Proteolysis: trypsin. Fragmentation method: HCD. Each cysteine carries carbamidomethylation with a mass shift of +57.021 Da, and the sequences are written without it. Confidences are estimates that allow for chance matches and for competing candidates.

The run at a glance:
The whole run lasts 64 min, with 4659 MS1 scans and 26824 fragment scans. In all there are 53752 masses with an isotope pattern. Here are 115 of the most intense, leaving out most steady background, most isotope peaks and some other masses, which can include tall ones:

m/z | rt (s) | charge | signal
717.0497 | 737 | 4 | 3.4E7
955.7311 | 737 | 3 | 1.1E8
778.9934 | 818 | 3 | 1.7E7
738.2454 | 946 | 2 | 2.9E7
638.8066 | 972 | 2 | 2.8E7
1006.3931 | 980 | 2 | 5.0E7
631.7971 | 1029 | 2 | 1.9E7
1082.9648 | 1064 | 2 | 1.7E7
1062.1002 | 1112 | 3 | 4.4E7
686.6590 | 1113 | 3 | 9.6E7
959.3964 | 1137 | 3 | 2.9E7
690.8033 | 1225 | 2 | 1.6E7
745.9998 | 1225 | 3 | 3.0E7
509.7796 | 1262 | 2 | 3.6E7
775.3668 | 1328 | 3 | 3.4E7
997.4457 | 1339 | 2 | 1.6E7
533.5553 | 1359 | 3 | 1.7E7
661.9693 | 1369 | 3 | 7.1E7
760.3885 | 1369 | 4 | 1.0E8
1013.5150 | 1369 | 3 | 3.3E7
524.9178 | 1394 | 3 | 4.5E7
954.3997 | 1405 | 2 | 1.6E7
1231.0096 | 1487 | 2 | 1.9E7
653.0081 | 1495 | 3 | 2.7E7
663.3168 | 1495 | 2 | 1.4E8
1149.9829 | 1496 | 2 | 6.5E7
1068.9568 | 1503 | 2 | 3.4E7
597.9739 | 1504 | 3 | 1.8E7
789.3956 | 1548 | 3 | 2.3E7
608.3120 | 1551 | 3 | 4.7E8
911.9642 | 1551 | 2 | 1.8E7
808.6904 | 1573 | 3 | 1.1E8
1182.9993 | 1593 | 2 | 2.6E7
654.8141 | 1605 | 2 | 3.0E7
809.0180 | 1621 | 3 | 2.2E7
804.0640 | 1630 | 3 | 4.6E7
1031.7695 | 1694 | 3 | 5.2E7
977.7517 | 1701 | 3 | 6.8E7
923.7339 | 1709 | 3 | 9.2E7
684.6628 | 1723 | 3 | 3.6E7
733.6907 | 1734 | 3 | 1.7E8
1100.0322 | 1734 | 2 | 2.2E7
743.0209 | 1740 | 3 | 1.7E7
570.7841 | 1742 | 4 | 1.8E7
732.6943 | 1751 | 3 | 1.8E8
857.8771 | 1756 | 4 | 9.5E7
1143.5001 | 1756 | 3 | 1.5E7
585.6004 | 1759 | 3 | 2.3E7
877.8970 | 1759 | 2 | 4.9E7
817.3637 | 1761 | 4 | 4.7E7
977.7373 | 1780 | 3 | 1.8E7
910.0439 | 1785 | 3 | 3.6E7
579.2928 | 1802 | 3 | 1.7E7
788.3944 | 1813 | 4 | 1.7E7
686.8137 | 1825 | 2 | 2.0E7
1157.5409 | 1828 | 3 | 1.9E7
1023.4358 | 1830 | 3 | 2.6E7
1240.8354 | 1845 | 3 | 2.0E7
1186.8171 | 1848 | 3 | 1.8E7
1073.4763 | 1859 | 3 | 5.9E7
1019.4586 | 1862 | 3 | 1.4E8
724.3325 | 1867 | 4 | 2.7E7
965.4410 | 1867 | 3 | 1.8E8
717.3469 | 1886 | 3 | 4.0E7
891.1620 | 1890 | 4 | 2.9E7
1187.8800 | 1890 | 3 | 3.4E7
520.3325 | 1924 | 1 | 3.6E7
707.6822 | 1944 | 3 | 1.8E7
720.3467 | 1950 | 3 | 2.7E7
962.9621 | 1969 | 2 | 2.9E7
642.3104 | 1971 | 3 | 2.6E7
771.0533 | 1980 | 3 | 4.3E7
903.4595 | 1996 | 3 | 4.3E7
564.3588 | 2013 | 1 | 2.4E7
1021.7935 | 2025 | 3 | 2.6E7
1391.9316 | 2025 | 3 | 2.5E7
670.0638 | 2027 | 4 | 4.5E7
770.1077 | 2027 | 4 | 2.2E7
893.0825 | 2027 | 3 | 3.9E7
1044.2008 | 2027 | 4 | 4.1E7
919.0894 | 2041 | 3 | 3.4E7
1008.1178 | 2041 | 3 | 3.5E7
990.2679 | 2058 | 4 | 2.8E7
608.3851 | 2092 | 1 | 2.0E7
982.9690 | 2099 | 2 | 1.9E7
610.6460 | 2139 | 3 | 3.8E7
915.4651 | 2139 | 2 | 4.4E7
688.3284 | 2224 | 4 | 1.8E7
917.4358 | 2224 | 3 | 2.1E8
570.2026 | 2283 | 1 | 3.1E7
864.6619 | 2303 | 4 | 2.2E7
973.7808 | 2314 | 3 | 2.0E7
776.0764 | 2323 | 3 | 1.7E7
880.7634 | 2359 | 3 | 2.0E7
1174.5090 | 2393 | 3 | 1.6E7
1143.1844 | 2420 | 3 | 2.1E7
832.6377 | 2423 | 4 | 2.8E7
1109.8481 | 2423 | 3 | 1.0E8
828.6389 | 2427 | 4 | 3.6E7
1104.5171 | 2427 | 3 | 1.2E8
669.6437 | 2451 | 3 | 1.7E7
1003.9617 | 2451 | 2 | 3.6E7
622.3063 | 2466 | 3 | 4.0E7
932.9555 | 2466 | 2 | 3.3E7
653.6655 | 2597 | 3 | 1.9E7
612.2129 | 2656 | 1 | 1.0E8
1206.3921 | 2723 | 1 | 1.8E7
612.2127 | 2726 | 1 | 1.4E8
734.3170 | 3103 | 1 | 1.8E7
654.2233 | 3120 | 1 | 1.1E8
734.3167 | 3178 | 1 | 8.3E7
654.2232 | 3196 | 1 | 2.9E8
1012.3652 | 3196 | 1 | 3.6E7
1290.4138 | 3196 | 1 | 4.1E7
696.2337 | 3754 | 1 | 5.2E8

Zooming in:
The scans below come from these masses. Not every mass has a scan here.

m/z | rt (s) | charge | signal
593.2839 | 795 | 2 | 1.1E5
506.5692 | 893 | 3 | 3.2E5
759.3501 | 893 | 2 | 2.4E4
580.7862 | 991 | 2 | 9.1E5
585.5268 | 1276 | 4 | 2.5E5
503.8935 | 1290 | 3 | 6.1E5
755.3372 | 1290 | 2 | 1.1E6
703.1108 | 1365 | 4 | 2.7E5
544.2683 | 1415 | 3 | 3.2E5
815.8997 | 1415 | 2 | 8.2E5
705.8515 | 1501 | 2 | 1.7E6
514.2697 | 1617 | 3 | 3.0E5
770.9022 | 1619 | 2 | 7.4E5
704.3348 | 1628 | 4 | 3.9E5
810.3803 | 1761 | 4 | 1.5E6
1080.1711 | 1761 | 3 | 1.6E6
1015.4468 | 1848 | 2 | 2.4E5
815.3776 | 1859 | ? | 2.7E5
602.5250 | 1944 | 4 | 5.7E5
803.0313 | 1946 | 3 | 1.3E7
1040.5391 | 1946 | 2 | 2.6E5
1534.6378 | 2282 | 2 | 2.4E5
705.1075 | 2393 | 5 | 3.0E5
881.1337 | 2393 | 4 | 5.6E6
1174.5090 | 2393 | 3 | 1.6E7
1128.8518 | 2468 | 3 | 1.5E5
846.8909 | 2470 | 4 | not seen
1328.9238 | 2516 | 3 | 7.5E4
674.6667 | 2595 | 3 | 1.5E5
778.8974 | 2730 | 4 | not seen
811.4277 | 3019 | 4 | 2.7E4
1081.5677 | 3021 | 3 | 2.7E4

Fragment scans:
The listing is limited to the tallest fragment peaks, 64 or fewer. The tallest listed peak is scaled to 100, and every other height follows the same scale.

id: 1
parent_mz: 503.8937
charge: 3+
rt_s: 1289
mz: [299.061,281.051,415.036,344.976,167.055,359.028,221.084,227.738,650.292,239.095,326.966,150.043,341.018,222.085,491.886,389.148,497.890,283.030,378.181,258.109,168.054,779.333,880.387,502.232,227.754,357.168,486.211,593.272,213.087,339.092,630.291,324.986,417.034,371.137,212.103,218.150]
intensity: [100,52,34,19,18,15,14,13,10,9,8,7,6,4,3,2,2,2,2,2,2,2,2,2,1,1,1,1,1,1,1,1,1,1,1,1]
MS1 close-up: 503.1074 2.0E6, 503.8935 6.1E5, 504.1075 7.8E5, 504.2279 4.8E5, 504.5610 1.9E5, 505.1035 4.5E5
First choice: QEMLQTEGSQCAK 90%
Fragment matches: 218.15 (y2) | 258.11 (b2) | 371.14 (b3-18) | 378.18 (y3) | 389.15 (b3) | 497.89 (precursor-18^3+) | 502.23 (b4) | 593.27 (y5) | 630.29 (b5) | 650.29 (y6) | 779.33 (y7) | 880.39 (y8)

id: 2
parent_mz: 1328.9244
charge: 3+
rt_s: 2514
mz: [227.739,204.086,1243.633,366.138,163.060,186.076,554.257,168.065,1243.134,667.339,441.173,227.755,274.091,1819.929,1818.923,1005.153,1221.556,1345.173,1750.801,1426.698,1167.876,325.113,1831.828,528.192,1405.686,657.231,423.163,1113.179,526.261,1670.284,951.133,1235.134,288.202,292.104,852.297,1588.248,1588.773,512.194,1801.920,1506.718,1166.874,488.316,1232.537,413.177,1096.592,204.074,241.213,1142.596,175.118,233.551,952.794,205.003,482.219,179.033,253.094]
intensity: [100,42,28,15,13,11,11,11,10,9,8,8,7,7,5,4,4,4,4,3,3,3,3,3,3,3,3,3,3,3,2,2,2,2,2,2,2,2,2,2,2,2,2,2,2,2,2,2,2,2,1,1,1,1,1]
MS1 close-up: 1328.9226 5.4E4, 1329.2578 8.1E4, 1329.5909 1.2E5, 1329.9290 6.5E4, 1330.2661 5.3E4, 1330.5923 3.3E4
First choice: DSTHIIPGDNPFNSSLVSLIR with an N-glycan of about 1703 Da, composition not settled 90%
Fragment matches: 168.07 (HexNAc-2H2O) | 175.12 (y1) | 186.08 (HexNAc-H2O) | 204.09 (HexNAc) | 288.20 (y2) | 366.14 (HexHexNAc) | 413.18 (a4) | 423.16 (b4-18) | 441.17 (b4) | 488.32 (y4) | 526.26 (a5) | 528.19 (Hex2HexNAc) | 554.26 (b5) | 667.34 (b6) | 1243.13 (Y1^2+) | 1243.63 (Y1^2+ M+1) | 1506.72 (Y4^2+)

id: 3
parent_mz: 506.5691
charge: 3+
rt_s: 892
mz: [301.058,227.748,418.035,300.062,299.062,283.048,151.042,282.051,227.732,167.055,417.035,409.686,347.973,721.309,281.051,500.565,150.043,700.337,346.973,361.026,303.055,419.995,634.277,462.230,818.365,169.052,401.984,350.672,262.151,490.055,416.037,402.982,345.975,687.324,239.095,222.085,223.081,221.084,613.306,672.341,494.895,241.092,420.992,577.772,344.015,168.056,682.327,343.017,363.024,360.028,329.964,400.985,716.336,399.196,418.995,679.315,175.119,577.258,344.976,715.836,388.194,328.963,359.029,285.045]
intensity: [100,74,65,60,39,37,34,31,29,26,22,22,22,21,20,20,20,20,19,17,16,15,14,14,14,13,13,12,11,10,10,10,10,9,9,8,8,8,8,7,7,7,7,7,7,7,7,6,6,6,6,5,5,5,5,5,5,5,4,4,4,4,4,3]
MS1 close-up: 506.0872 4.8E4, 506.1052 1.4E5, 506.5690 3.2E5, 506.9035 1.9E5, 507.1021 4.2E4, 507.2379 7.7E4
First choice: SGSRPQSPSGDAESR 99%
Fragment matches: 175.12 (y1) | 262.15 (y2) | 350.67 (b7^2+) | 388.19 (b4) | 399.20 (b8^2+) | 409.69 (y8^2+) | 462.23 (y4) | 500.57 (precursor-18^3+) | 577.26 (y5) | 613.31 (b6) | 634.28 (y6) | 672.34 (a7) | 682.33 (b7-18) | 687.32 (y13^2+) | 700.34 (b7) | 715.84 (y14^2+) | 716.34 (y14^2+ M+1) | 721.31 (y7) | 818.37 (y8)

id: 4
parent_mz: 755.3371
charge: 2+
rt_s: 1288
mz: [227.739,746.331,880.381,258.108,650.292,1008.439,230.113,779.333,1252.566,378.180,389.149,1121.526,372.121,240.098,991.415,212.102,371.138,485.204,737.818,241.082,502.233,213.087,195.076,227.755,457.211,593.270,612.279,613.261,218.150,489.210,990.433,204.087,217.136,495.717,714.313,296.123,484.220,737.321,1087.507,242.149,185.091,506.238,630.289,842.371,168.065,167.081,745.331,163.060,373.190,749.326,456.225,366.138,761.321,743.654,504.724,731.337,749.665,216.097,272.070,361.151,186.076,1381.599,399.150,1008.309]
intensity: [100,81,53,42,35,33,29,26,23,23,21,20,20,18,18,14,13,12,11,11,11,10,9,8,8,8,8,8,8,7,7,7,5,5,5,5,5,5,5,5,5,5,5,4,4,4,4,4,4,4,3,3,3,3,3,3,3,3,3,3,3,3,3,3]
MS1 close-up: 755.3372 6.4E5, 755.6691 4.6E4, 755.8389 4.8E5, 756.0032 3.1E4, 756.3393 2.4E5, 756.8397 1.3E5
The same neutral mass as scan 1, at another charge and at about the same time. The peaks in common include that scan's b4, b5, y2, y3, y5, y6, y7 and y8.
First choice: QEMLQTEGSQCAK 99%
Fragment matches: 216.10 (int SQ) | 218.15 (y2) | 230.11 (a2) | 240.10 (b2-18) | 241.08 (b2-17) | 242.15 (int LQ) | 258.11 (b2) | 361.15 (a3) | 371.14 (b3-18) | 372.12 (b3-17) | 373.19 (int MLQ) | 378.18 (y3) | 389.15 (b3) | 484.22 (b4-18) | 485.20 (b4-17) | 489.21 (y4-17) | 495.72 (y9-18^2+) | 502.23 (b4) | 504.72 (y9^2+) | 506.24 (y4) | 593.27 (y5) | 612.28 (b5-18) | 613.26 (b5-17) | 630.29 (b5) | 650.29 (y6) | 714.31 (b6-17) | 731.34 (b6) | 746.33 (precursor-18^2+) | 761.32 (y7-18) | 779.33 (y7) | 842.37 (b7-18) | 880.38 (y8) | 990.43 (y9-18) | 991.42 (y9-17) | 1008.44 (y9) | 1121.53 (y10) | 1252.57 (y11) | 1381.60 (y12)

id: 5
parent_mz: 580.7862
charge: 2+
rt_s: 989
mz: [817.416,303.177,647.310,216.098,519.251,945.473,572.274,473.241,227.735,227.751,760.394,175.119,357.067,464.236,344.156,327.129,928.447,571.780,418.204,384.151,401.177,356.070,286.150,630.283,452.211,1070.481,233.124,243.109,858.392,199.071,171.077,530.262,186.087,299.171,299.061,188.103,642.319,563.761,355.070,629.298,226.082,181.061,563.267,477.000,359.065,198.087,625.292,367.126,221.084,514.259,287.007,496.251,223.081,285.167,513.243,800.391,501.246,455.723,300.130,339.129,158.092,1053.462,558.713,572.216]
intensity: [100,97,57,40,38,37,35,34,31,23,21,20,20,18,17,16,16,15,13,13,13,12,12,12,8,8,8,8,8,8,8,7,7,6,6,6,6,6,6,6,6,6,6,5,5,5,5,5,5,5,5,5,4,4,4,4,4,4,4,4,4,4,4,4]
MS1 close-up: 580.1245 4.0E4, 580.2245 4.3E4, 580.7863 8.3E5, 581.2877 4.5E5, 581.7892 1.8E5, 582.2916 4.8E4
First choice: TNQGLQTDQR 99%
Fragment matches: 158.09 (y1-17) | 175.12 (y1) | 186.09 (int QG) | 188.10 (a2) | 198.09 (b2-18) | 199.07 (b2-17) | 216.10 (b2) | 243.11 (int NQ) | 285.17 (y2-18) | 286.15 (y2-17) | 299.17 (int QGL) | 300.13 (int NQG) | 303.18 (y2) | 327.13 (b3-17) | 344.16 (b3) | 384.15 (b4-17) | 401.18 (b4) | 418.20 (y3) | 464.24 (y8-18^2+) | 473.24 (y8^2+) | 496.25 (b5-18) | 501.25 (y4-18) | 514.26 (b5) | 519.25 (y4) | 530.26 (y9^2+) | 571.78 (precursor-18^2+) | 572.27 (precursor-17^2+) | 625.29 (b6-17) | 629.30 (y5-18) | 630.28 (y5-17) | 642.32 (b6) | 647.31 (y5) | 760.39 (y6) | 800.39 (y7-17) | 817.42 (y7) | 858.39 (b8) | 928.45 (y8-17) | 945.47 (y8)

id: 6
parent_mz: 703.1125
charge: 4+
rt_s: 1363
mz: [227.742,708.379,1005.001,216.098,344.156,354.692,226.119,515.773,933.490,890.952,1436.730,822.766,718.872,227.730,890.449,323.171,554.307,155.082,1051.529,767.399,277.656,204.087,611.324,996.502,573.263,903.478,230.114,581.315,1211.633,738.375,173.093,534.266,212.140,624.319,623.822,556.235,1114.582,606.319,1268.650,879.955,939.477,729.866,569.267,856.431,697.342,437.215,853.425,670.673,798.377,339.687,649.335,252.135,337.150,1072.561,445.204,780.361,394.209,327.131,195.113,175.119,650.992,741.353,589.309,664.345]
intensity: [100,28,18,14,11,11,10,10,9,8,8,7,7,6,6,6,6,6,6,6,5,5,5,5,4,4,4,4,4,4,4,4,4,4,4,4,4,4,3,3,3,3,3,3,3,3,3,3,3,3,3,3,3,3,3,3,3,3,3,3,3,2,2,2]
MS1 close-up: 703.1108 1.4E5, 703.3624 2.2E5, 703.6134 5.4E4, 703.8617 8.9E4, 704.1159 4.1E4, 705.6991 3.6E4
First choice: SQQPAGPPAQQRPPPQGGPPQPGPGPQR 90%
Fragment matches: 175.12 (y1) | 216.10 (b2) | 226.12 (int PAG) | 252.14 (int GPP) | 277.66 (y5^2+) | 323.17 (int PPQ) | 327.13 (b3-17) | 344.16 (b3) | 354.69 (y7^2+) | 394.21 (int PPAQ) | 437.22 (int PPQGG) | 515.77 (y10^2+) | 534.27 (int PPPQGG) | 554.31 (y5) | 569.27 (b6) | 581.32 (int PAQQR) | 611.32 (y6) | 623.82 (b12^2+) | 624.32 (b12^2+ M+1) | 649.34 (y26^4+) | 708.38 (y7) | 822.77 (y25^3+) | 853.43 (b17-17^2+) | 890.45 (b18^2+) | 890.95 (b18^2+ M+1) | 933.49 (y9) | 1051.53 (b21^2+) | 1072.56 (y21^2+)

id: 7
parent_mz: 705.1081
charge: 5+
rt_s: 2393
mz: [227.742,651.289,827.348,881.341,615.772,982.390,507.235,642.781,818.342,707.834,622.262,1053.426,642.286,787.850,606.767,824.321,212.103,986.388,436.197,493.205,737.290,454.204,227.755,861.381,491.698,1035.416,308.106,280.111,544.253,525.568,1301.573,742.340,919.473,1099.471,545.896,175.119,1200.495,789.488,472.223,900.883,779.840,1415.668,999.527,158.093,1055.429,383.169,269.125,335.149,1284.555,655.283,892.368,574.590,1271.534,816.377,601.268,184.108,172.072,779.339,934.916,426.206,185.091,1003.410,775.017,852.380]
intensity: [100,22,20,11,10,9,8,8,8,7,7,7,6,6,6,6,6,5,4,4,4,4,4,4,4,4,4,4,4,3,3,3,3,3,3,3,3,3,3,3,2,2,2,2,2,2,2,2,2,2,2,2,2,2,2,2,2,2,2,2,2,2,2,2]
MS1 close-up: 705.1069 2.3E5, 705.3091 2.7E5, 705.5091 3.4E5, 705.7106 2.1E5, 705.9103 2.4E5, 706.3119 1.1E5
First choice: QTFTGHESDINAICFFPNGNAFATGSDDATCR 99%
Fragment matches: 158.09 (y1-17) | 172.07 (int NG) | 175.12 (y1) | 212.10 (b2-18) | 269.13 (int PNG) | 280.11 (int CF-28) | 308.11 (int CF) | 335.15 (y2) | 383.17 (int PNGN) | 436.20 (y3) | 454.20 (int PNGNA) | 491.70 (y9^2+) | 493.21 (b9-18^2+) | 507.24 (y4) | 601.27 (int PNGNAF) | 606.77 (b11-18^2+) | 615.77 (b11^2+) | 622.26 (y5) | 642.29 (b12-18^2+) | 642.78 (b12-17^2+) | 651.29 (b12^2+) | 655.28 (b6-17) | 707.83 (b13^2+) | 737.29 (y6) | 779.34 (b14-17^2+) | 779.84 (b14-17^2+ M+1) | 787.85 (b14^2+) | 818.34 (y16-18^2+) | 824.32 (y7) | 827.35 (y16^2+) | 852.38 (b15-18^2+) | 861.38 (b15^2+) | 881.34 (y8) | 892.37 (y17-17^2+) | 900.88 (y17^2+) | 934.92 (b16^2+) | 982.39 (y9) | 986.39 (b9-17) | 1003.41 (b9) | 1035.42 (y10-18) | 1053.43 (y10) | 1099.47 (b10-17) | 1200.50 (y11) | 1271.53 (y12) | 1284.56 (b12-17) | 1301.57 (b12)

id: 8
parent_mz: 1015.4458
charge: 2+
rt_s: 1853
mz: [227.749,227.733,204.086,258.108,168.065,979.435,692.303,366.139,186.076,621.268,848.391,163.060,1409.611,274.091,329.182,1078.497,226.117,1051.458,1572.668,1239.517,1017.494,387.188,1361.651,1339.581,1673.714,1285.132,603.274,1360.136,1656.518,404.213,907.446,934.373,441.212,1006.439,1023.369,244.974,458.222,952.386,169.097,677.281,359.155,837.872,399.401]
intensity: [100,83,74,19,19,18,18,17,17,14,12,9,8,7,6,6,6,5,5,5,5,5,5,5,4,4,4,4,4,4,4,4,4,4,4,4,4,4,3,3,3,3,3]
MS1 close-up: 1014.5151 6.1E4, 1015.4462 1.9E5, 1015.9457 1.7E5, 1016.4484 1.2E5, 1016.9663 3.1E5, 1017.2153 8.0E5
First choice: AADVTYDSEVMGVAGCQEK 99%
Fragment matches: 258.11 (b3) | 387.19 (y3-17) | 404.21 (y3) | 458.22 (b5) | 603.27 (b6-18) | 621.27 (y5) | 692.30 (y6) | 848.39 (y8) | 934.37 (b9-18) | 952.39 (b9) | 979.44 (y9) | 1006.44 (precursor-18^2+) | 1051.46 (b10) | 1078.50 (y10) | 1239.52 (b12) | 1409.61 (b14) | 1572.67 (y14) | 1673.71 (y15)

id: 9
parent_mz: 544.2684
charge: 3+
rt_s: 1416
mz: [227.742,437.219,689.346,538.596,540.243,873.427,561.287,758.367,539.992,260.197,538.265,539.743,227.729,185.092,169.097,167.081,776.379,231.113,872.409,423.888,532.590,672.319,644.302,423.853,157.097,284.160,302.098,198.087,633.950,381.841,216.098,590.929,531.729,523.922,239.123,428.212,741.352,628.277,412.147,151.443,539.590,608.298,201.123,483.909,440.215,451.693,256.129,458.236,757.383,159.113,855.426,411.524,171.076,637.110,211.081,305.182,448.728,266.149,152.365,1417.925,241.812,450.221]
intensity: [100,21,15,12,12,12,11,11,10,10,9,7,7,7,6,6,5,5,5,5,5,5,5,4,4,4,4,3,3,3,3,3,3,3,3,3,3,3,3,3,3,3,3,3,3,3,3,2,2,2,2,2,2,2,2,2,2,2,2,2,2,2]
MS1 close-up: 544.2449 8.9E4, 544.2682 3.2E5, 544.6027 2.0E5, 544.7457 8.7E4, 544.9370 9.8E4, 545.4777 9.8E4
First choice: APSVSTTNPSQGEDLK 90%
Fragment matches: 169.10 (b2) | 256.13 (b3) | 260.20 (y2) | 266.15 (int PSV-18) | 284.16 (int PSV) | 302.10 (int GED) | 428.21 (y8-18^2+) | 437.22 (y8^2+) | 538.27 (precursor-18^3+) | 538.60 (precursor-17^3+) | 561.29 (y5) | 672.32 (y6-17) | 689.35 (y6) | 758.37 (b8) | 776.38 (y7) | 855.43 (b9) | 873.43 (y8)

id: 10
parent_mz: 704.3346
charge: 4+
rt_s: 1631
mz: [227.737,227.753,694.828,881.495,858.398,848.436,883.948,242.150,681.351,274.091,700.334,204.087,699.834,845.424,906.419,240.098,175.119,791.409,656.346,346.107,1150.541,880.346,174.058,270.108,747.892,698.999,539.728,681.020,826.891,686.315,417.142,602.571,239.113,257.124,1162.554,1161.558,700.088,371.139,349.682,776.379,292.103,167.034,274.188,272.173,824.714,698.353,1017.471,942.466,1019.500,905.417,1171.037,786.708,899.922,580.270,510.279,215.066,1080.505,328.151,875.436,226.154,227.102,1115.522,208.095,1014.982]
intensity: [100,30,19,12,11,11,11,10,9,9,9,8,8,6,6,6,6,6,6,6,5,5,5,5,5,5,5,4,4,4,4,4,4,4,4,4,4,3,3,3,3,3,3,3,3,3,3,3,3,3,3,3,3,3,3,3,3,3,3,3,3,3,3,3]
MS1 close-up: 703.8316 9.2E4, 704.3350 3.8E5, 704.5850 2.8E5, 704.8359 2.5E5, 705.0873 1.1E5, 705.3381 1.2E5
First choice: no reliable match

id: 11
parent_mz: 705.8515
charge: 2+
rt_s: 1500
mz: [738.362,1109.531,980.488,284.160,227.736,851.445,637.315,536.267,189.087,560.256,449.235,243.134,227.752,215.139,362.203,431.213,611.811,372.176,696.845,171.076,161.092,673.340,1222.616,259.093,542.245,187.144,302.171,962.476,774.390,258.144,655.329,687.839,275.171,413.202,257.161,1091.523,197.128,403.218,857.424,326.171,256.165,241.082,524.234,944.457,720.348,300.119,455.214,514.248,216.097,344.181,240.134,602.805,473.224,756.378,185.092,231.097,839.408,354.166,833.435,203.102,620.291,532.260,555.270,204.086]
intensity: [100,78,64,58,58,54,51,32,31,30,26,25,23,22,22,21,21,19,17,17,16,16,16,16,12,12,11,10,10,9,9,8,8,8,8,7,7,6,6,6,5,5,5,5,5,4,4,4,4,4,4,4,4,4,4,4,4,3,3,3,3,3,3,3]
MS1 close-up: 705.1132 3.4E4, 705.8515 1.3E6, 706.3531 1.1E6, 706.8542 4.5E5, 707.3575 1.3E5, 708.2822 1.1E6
First choice: STIEEITTSSSQK 99%
Fragment matches: 161.09 (a2) | 171.08 (b2-18) | 185.09 (int TT-18) | 187.14 (int TI-28) | 189.09 (b2) | 197.13 (int TI-18) | 203.10 (int TT) | 215.14 (int TI) | 216.10 (int SQ) | 231.10 (int EE-28) | 241.08 (int EE-18) | 243.13 (int IE) | 257.16 (y2-18) | 258.14 (y2-17) | 259.09 (int EE) | 275.17 (y2) | 284.16 (b3-18) | 302.17 (b3) | 326.17 (int TIE-18) | 344.18 (int TIE) | 354.17 (int IEE-18) | 362.20 (y3) | 372.18 (int IEE) | 403.22 (a4) | 413.20 (b4-18) | 431.21 (b4) | 449.24 (y4) | 473.22 (int TIEE) | 532.26 (a5) | 536.27 (y5) | 542.25 (b5-18) | 555.27 (y10^2+) | 560.26 (b5) | 602.81 (y11-18^2+) | 611.81 (y11^2+) | 620.29 (y6-17) | 637.32 (y6) | 655.33 (b6-18) | 673.34 (b6) | 696.85 (precursor-18^2+) | 720.35 (y7-18) | 738.36 (y7) | 756.38 (b7-18) | 774.39 (b7) | 833.44 (y8-18) | 851.45 (y8) | 857.42 (b8-18) | 944.46 (b9-18) | 980.49 (y9) | 1091.52 (y10-18) | 1109.53 (y10) | 1222.62 (y11)

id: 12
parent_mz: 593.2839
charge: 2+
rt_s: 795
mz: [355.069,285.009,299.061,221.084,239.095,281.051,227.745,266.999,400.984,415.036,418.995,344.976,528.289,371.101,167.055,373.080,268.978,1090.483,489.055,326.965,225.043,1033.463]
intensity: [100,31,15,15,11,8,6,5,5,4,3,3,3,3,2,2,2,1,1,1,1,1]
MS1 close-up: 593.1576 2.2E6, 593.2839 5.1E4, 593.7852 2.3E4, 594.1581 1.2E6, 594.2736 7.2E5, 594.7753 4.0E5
First choice: ENNTAQPQQR 60%
Fragment matches: 528.29 (y4)

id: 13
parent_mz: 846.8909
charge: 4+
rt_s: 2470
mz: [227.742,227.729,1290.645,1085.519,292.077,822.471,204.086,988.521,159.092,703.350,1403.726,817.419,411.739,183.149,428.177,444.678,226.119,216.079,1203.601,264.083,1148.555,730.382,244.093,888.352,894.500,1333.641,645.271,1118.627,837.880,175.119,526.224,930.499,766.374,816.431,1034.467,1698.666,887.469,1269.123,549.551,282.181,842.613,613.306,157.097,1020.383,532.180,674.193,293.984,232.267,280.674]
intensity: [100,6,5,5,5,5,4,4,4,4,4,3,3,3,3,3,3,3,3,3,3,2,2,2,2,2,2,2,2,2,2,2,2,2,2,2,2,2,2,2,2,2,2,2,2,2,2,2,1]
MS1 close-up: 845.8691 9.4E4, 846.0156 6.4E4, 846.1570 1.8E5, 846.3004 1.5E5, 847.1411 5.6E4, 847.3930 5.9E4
First choice: CDQQIQDMPVPQSDPQLAWGCISGLQQER 90%
Fragment matches: 159.09 (imm. W) | 175.12 (y1) | 532.18 (b4) | 645.27 (b5) | 730.38 (y6) | 817.42 (y7) | 888.35 (b7) | 930.50 (y8) | 1085.52 (y19^2+) | 1333.64 (y11)

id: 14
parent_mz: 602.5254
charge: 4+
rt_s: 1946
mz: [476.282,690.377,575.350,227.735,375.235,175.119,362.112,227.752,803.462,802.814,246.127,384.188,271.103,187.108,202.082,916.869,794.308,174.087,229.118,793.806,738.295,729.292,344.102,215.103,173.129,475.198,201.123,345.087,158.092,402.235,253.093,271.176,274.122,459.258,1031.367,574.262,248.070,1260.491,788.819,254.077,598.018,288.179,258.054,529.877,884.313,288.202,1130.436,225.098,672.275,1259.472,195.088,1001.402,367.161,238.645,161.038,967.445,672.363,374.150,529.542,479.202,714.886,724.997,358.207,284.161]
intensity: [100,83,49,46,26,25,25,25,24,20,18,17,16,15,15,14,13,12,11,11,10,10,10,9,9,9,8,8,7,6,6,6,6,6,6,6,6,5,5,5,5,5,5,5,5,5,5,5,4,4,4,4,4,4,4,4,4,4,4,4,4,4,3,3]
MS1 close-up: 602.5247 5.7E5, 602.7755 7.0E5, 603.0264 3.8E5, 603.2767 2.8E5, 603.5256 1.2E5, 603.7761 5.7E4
First choice: NSCIVCNMGHSNTEIDVTSLR 99%
Fragment matches: 158.09 (y1-17) | 173.13 (int VT-28) | 174.09 (a2) | 175.12 (y1) | 187.11 (int DV-28) | 195.09 (int GH) | 201.12 (int VT) | 202.08 (b2) | 215.10 (int DV) | 225.10 (int HS) | 229.12 (int ID) | 238.65 (y4^2+) | 246.13 (int CI-28) | 248.07 (int SC) | 271.18 (y2-17) | 274.12 (int CI) | 288.18 (y5^2+) | 288.20 (y2) | 344.10 (b3-18) | 345.09 (b3-17) | 358.21 (y3-17) | 362.11 (b3) | 374.15 (int VCN) | 375.24 (y3) | 402.24 (y7^2+) | 459.26 (y4-17) | 475.20 (b4) | 476.28 (y4) | 574.26 (b5) | 575.35 (y5) | 598.02 (precursor-18^4+) | 672.36 (y6-18) | 690.38 (y6) | 729.29 (b13-18^2+) | 738.30 (b13^2+) | 793.81 (b14-18^2+) | 794.31 (b14-17^2+) | 802.81 (b14^2+) | 803.46 (y7) | 916.87 (b16^2+) | 1260.49 (b11)

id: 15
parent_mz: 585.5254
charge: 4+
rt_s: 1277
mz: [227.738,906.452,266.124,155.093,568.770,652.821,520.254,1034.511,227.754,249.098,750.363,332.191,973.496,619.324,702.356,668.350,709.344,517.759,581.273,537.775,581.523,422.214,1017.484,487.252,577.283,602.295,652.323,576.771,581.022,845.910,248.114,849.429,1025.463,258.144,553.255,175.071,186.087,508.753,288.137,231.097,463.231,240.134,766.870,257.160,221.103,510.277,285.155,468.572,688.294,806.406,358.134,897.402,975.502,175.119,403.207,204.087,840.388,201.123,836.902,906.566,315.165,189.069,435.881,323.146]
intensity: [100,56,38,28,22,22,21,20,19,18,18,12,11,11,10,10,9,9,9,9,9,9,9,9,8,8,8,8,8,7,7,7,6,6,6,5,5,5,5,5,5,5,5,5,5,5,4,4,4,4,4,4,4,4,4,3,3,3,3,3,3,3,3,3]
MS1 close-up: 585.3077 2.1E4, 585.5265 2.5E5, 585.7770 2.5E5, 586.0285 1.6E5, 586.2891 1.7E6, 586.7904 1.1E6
First choice: SSNSSSVGTEVTETPAHSAPHTR 99%
Fragment matches: 175.07 (b2) | 175.12 (y1) | 240.13 (int VGT-18) | 258.14 (int VGT) | 358.13 (b4-18) | 403.21 (y7^2+) | 468.57 (y13^3+) | 487.25 (y9^2+) | 510.28 (y4) | 537.78 (y10^2+) | 581.02 (precursor-18^4+) | 581.27 (precursor-17^4+) | 581.52 (precursor-17^4+ M+1) | 602.30 (y11^2+) | 652.82 (y12^2+) | 668.35 (y6) | 688.29 (b8-18) | 702.36 (y13^2+) | 766.87 (y14^2+) | 836.90 (y16-18^2+) | 845.91 (y16^2+) | 973.50 (y9) | 1017.48 (y20-17^2+)

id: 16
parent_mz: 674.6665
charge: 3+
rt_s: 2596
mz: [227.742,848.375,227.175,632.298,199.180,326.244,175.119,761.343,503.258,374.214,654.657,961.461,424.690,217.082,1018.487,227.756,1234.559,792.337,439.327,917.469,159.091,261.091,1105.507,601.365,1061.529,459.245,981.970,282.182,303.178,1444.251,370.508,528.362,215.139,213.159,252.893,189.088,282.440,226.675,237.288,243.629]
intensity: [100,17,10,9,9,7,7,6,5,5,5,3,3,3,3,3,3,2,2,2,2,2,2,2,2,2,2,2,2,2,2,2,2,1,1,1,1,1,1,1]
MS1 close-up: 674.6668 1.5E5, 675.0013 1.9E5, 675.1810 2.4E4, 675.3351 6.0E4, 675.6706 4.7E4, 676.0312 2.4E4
First choice: LIVISMMESGLSEEEAQR 99%
Fragment matches: 175.12 (y1) | 189.09 (int ES-28) | 199.18 (a2) | 213.16 (int IV) | 217.08 (int ES) | 227.18 (b2) | 261.09 (int ME) | 303.18 (y2) | 326.24 (b3) | 374.21 (y3) | 424.69 (y7^2+) | 439.33 (b4) | 503.26 (y4) | 632.30 (y5) | 761.34 (y6) | 792.34 (y14^2+) | 848.38 (y7) | 961.46 (y8) | 1018.49 (y9) | 1061.53 (b10) | 1105.51 (y10) | 1234.56 (y11)

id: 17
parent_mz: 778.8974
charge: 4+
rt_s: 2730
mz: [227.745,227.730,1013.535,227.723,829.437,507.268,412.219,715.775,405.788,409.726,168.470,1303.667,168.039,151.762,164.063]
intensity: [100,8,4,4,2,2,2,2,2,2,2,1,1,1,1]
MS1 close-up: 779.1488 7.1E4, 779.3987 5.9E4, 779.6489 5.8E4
First choice: GASPVPESSLTADLLSVDAFAAPSPASTASPAK 60%
Fragment matches: 412.22 (b5) | 507.27 (y11^2+) | 829.44 (y9) | 1013.54 (y11)

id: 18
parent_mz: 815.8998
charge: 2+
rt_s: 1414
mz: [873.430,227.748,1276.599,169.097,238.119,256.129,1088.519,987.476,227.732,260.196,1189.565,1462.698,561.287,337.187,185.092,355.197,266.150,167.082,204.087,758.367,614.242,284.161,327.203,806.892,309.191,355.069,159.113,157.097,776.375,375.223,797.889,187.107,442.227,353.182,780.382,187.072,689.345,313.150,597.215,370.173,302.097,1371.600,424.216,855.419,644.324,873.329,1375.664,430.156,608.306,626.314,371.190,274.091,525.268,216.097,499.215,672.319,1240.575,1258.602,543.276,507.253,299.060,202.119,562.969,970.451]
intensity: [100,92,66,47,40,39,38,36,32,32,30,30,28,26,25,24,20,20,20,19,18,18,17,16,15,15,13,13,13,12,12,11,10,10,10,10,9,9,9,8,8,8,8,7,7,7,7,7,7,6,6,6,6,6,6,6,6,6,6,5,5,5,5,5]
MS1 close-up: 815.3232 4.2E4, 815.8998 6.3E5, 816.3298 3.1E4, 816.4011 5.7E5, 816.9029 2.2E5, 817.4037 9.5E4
Same neutral mass as scan 9, in a different charge state and at about the same time. Recurring here: that scan's b3, b8, b9, y2, y5, y6, y7 and y8.
First choice: APSVSTTNPSQGEDLK 99%
Fragment matches: 157.10 (int PS-28) | 159.11 (int SV-28) | 167.08 (int PS-18) | 169.10 (b2) | 185.09 (int PS) | 187.07 (int GE) | 187.11 (int SV) | 216.10 (int TN) | 238.12 (b3-18) | 256.13 (b3) | 260.20 (y2) | 266.15 (int PSV-18) | 284.16 (int PSV) | 302.10 (int GED) | 313.15 (int TNP) | 327.20 (a4) | 337.19 (b4-18) | 355.20 (b4) | 370.17 (int PSQG) | 371.19 (int PSVS) | 375.22 (y3) | 424.22 (b5-18) | 430.16 (int QGED) | 442.23 (b5) | 499.22 (int PSQGE) | 525.27 (b6-18) | 543.28 (b6) | 561.29 (y5) | 614.24 (int PSQGED) | 626.31 (b7-18) | 644.32 (b7) | 672.32 (y6-17) | 689.35 (y6) | 758.37 (b8) | 776.38 (y7) | 780.38 (y15^2+) | 806.89 (precursor-18^2+) | 855.42 (b9) | 873.43 (y8) | 970.45 (y9-17) | 987.48 (y9) | 1088.52 (y10) | 1189.57 (y11) | 1276.60 (y12) | 1371.60 (b14) | 1375.66 (y13) | 1462.70 (y14)

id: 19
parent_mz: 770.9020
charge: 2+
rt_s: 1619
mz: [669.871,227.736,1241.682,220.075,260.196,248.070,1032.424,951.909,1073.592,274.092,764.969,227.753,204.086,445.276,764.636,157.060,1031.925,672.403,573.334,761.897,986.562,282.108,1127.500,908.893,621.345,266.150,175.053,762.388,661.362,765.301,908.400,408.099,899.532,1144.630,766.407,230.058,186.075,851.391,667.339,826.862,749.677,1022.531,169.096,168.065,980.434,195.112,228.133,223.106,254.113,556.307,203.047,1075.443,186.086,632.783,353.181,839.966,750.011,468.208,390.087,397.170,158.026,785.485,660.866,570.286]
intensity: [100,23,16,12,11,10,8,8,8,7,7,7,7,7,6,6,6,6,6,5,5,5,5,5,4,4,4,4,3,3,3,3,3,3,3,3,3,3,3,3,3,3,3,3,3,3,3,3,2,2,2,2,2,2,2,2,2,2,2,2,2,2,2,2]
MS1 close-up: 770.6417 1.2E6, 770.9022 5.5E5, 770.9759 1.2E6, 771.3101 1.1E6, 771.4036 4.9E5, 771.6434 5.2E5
First choice: DSPPASSNIVQGQIK 99%
Fragment matches: 169.10 (int PA) | 186.09 (int QG) | 195.11 (int PP) | 228.13 (int NI) | 260.20 (y2) | 266.15 (int PPA) | 282.11 (b3-18) | 353.18 (int SPPA) | 397.17 (b4) | 445.28 (y4) | 468.21 (b5) | 556.31 (y5-17) | 570.29 (int PASSNI) | 573.33 (y5) | 621.35 (y12^2+) | 660.87 (y13-18^2+) | 661.36 (y13-17^2+) | 669.87 (y13^2+) | 672.40 (y6) | 761.90 (precursor-18^2+) | 762.39 (precursor-17^2+) | 785.49 (y7) | 851.39 (b9-18) | 899.53 (y8) | 986.56 (y9) | 1073.59 (y10) | 1144.63 (y11) | 1241.68 (y12)

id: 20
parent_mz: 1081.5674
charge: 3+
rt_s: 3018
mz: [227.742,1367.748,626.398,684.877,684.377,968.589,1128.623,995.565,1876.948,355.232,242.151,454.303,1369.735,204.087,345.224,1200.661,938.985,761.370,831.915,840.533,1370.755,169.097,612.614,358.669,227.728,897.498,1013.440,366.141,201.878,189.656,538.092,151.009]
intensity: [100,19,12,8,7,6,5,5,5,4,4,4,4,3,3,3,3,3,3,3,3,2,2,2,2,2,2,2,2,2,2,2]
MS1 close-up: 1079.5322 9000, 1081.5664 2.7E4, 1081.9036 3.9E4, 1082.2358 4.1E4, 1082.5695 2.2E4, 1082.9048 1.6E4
First choice: AAVLVQQWVSYADTELTPAACGATLPALGLR 90%
Fragment matches: 242.15 (b3) | 345.22 (y3) | 355.23 (b4) | 454.30 (b5) | 626.40 (y6) | 684.38 (y14^2+) | 684.88 (y14^2+ M+1) | 840.53 (y8) | 968.59 (y10) | 995.57 (b9) | 1128.62 (y11) | 1367.75 (y14)

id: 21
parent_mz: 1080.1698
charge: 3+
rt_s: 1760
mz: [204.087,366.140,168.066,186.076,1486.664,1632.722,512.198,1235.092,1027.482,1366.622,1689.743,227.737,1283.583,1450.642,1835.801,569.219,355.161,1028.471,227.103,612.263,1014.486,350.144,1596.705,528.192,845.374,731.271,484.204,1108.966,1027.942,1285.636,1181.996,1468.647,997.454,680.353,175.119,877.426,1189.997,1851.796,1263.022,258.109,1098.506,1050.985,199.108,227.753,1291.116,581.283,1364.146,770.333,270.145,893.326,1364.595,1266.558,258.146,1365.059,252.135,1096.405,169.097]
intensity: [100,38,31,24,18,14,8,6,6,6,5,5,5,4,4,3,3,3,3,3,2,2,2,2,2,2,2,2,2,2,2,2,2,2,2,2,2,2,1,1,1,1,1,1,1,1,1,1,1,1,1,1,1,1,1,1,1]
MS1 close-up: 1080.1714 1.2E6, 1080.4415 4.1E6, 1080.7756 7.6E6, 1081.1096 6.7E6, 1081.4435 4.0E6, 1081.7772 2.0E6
First choice: SAPEQEQPATVSQEEDQVSAIHSSEGLEQK 60%
Fragment matches: 258.15 (y2-17) | 770.33 (b7) | 877.43 (y8) | 997.45 (y9-17) | 1014.49 (y9) | 1027.48 (y28^3+) | 1050.99 (y19^2+) | 1235.09 (y23^2+) | 1285.64 (y12)

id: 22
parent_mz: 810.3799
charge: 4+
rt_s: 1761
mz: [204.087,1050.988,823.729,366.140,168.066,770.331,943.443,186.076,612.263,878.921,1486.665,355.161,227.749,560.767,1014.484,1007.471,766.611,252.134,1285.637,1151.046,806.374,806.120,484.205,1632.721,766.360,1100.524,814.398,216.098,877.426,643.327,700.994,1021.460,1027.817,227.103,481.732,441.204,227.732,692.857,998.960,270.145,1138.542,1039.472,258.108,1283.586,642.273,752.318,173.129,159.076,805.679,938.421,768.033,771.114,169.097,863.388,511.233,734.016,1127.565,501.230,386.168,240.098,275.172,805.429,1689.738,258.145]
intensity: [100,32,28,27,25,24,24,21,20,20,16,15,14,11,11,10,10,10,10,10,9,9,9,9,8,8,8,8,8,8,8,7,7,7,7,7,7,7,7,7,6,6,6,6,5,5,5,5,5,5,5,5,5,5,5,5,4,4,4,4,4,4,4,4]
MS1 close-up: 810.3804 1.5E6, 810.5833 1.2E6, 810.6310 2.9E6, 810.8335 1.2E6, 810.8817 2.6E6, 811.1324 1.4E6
First choice: SAPEQEQPATVSQEEDQVSAIHSSEGLEQK 99%
Fragment matches: 159.08 (b2) | 169.10 (int AP) | 216.10 (int SQ) | 227.10 (int PE) | 240.10 (int EQ-18) | 252.13 (int PAT-18) | 258.11 (int EQ) | 258.15 (y2-17) | 270.15 (int PAT) | 275.17 (y2) | 355.16 (int PEQ) | 386.17 (int QEQ) | 484.21 (int PEQE) | 612.26 (int PEQEQ) | 642.27 (b6) | 643.33 (y12^2+) | 692.86 (y13^2+) | 700.99 (y19^3+) | 734.02 (y20^3+) | 752.32 (b7-18) | 770.33 (b7) | 806.12 (precursor-17^4+) | 806.37 (precursor-17^4+ M+1) | 814.40 (y15^2+) | 823.73 (y23^3+) | 877.43 (y8) | 878.92 (y16^2+) | 938.42 (b9) | 943.44 (y17^2+) | 998.96 (y18-17^2+) | 1007.47 (y18^2+) | 1014.48 (y9) | 1021.46 (b10-18) | 1039.47 (b10) | 1050.99 (y19^2+) | 1100.52 (y20^2+) | 1127.57 (y10) | 1138.54 (b11) | 1151.05 (y21^2+) | 1285.64 (y12)

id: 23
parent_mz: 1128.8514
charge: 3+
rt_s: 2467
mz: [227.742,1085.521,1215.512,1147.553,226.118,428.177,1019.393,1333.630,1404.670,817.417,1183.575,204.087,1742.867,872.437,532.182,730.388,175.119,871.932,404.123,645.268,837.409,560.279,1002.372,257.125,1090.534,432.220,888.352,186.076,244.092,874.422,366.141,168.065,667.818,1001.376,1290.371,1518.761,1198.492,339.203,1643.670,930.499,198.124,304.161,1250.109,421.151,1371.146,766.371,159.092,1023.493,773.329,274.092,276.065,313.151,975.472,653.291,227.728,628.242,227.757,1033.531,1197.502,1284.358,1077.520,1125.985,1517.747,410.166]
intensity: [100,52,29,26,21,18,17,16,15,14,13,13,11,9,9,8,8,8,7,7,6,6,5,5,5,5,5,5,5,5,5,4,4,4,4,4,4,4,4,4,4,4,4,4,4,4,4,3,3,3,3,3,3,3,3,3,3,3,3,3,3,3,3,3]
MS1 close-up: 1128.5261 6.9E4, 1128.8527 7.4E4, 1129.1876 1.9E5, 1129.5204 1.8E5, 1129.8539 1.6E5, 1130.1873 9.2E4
Same neutral mass as scan 13, in a different charge state and at about the same time. The peaks in common include that scan's b5, b7, y1, y6, y7, y8, y11 and y19^2+.
First choice: CDQQIQDMPVPQSDPQLAWGCISGLQQER 99%
Fragment matches: 159.09 (imm. W) | 175.12 (y1) | 198.12 (int PQ-28) | 226.12 (int PQ) | 244.09 (int DQ) | 257.13 (int QQ) | 276.07 (b2) | 304.16 (y2) | 313.15 (int PQS) | 339.20 (int PQL) | 404.12 (b3) | 428.18 (int PQSD) | 432.22 (y3) | 532.18 (b4) | 560.28 (y4) | 628.24 (b5-17) | 645.27 (b5) | 653.29 (int PQSDPQ) | 730.39 (y6) | 773.33 (b6) | 817.42 (y7) | 871.93 (y15^2+) | 872.44 (y15^2+ M+1) | 888.35 (b7) | 930.50 (y8) | 1001.38 (b8-18) | 1002.37 (b8-17) | 1019.39 (b8) | 1085.52 (y19^2+) | 1090.53 (y9) | 1147.55 (y10) | 1183.58 (y21^2+) | 1197.50 (b10-18) | 1198.49 (b10-17) | 1215.51 (b10) | 1333.63 (y11) | 1404.67 (y12) | 1517.75 (y13) | 1518.76 (y13 M+1) | 1742.87 (y15)

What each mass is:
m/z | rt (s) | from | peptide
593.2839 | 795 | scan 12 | ENNTAQPQQR (uncertain)
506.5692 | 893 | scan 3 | SGSRPQSPSGDAESR
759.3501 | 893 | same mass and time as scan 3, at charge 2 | SGSRPQSPSGDAESR
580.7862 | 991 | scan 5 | TNQGLQTDQR
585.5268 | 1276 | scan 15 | SSNSSSVGTEVTETPAHSAPHTR
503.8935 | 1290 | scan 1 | QEMLQTEGSQCAK
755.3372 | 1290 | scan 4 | QEMLQTEGSQCAK
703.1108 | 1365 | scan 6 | SQQPAGPPAQQRPPPQGGPPQPGPGPQR
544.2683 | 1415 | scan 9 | APSVSTTNPSQGEDLK
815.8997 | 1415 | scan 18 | APSVSTTNPSQGEDLK
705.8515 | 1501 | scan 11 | STIEEITTSSSQK
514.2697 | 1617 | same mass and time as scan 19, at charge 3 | DSPPASSNIVQGQIK
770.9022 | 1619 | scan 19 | DSPPASSNIVQGQIK
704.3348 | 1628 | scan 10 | unknown
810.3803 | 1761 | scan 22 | SAPEQEQPATVSQEEDQVSAIHSSEGLEQK
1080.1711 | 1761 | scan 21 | SAPEQEQPATVSQEEDQVSAIHSSEGLEQK (uncertain)
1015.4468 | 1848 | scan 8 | AADVTYDSEVMGVAGCQEK
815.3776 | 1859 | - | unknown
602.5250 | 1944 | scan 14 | NSCIVCNMGHSNTEIDVTSLR
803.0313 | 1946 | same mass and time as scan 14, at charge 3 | NSCIVCNMGHSNTEIDVTSLR
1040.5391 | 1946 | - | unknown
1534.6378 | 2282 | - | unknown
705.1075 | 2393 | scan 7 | QTFTGHESDINAICFFPNGNAFATGSDDATCR
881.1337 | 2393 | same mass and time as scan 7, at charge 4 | QTFTGHESDINAICFFPNGNAFATGSDDATCR
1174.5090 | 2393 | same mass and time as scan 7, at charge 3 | QTFTGHESDINAICFFPNGNAFATGSDDATCR
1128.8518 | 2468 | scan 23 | CDQQIQDMPVPQSDPQLAWGCISGLQQER
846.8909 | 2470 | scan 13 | CDQQIQDMPVPQSDPQLAWGCISGLQQER
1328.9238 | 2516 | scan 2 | DSTHIIPGDNPFNSSLVSLIR, glycosylated (about 1703 Da of glycan, composition uncertain)
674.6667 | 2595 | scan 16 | LIVISMMESGLSEEEAQR
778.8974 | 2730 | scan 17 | GASPVPESSLTADLLSVDAFAAPSPASTASPAK (uncertain)
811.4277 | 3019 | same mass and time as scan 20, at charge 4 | AAVLVQQWVSYADTELTPAACGATLPALGLR
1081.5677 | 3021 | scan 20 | AAVLVQQWVSYADTELTPAACGATLPALGLR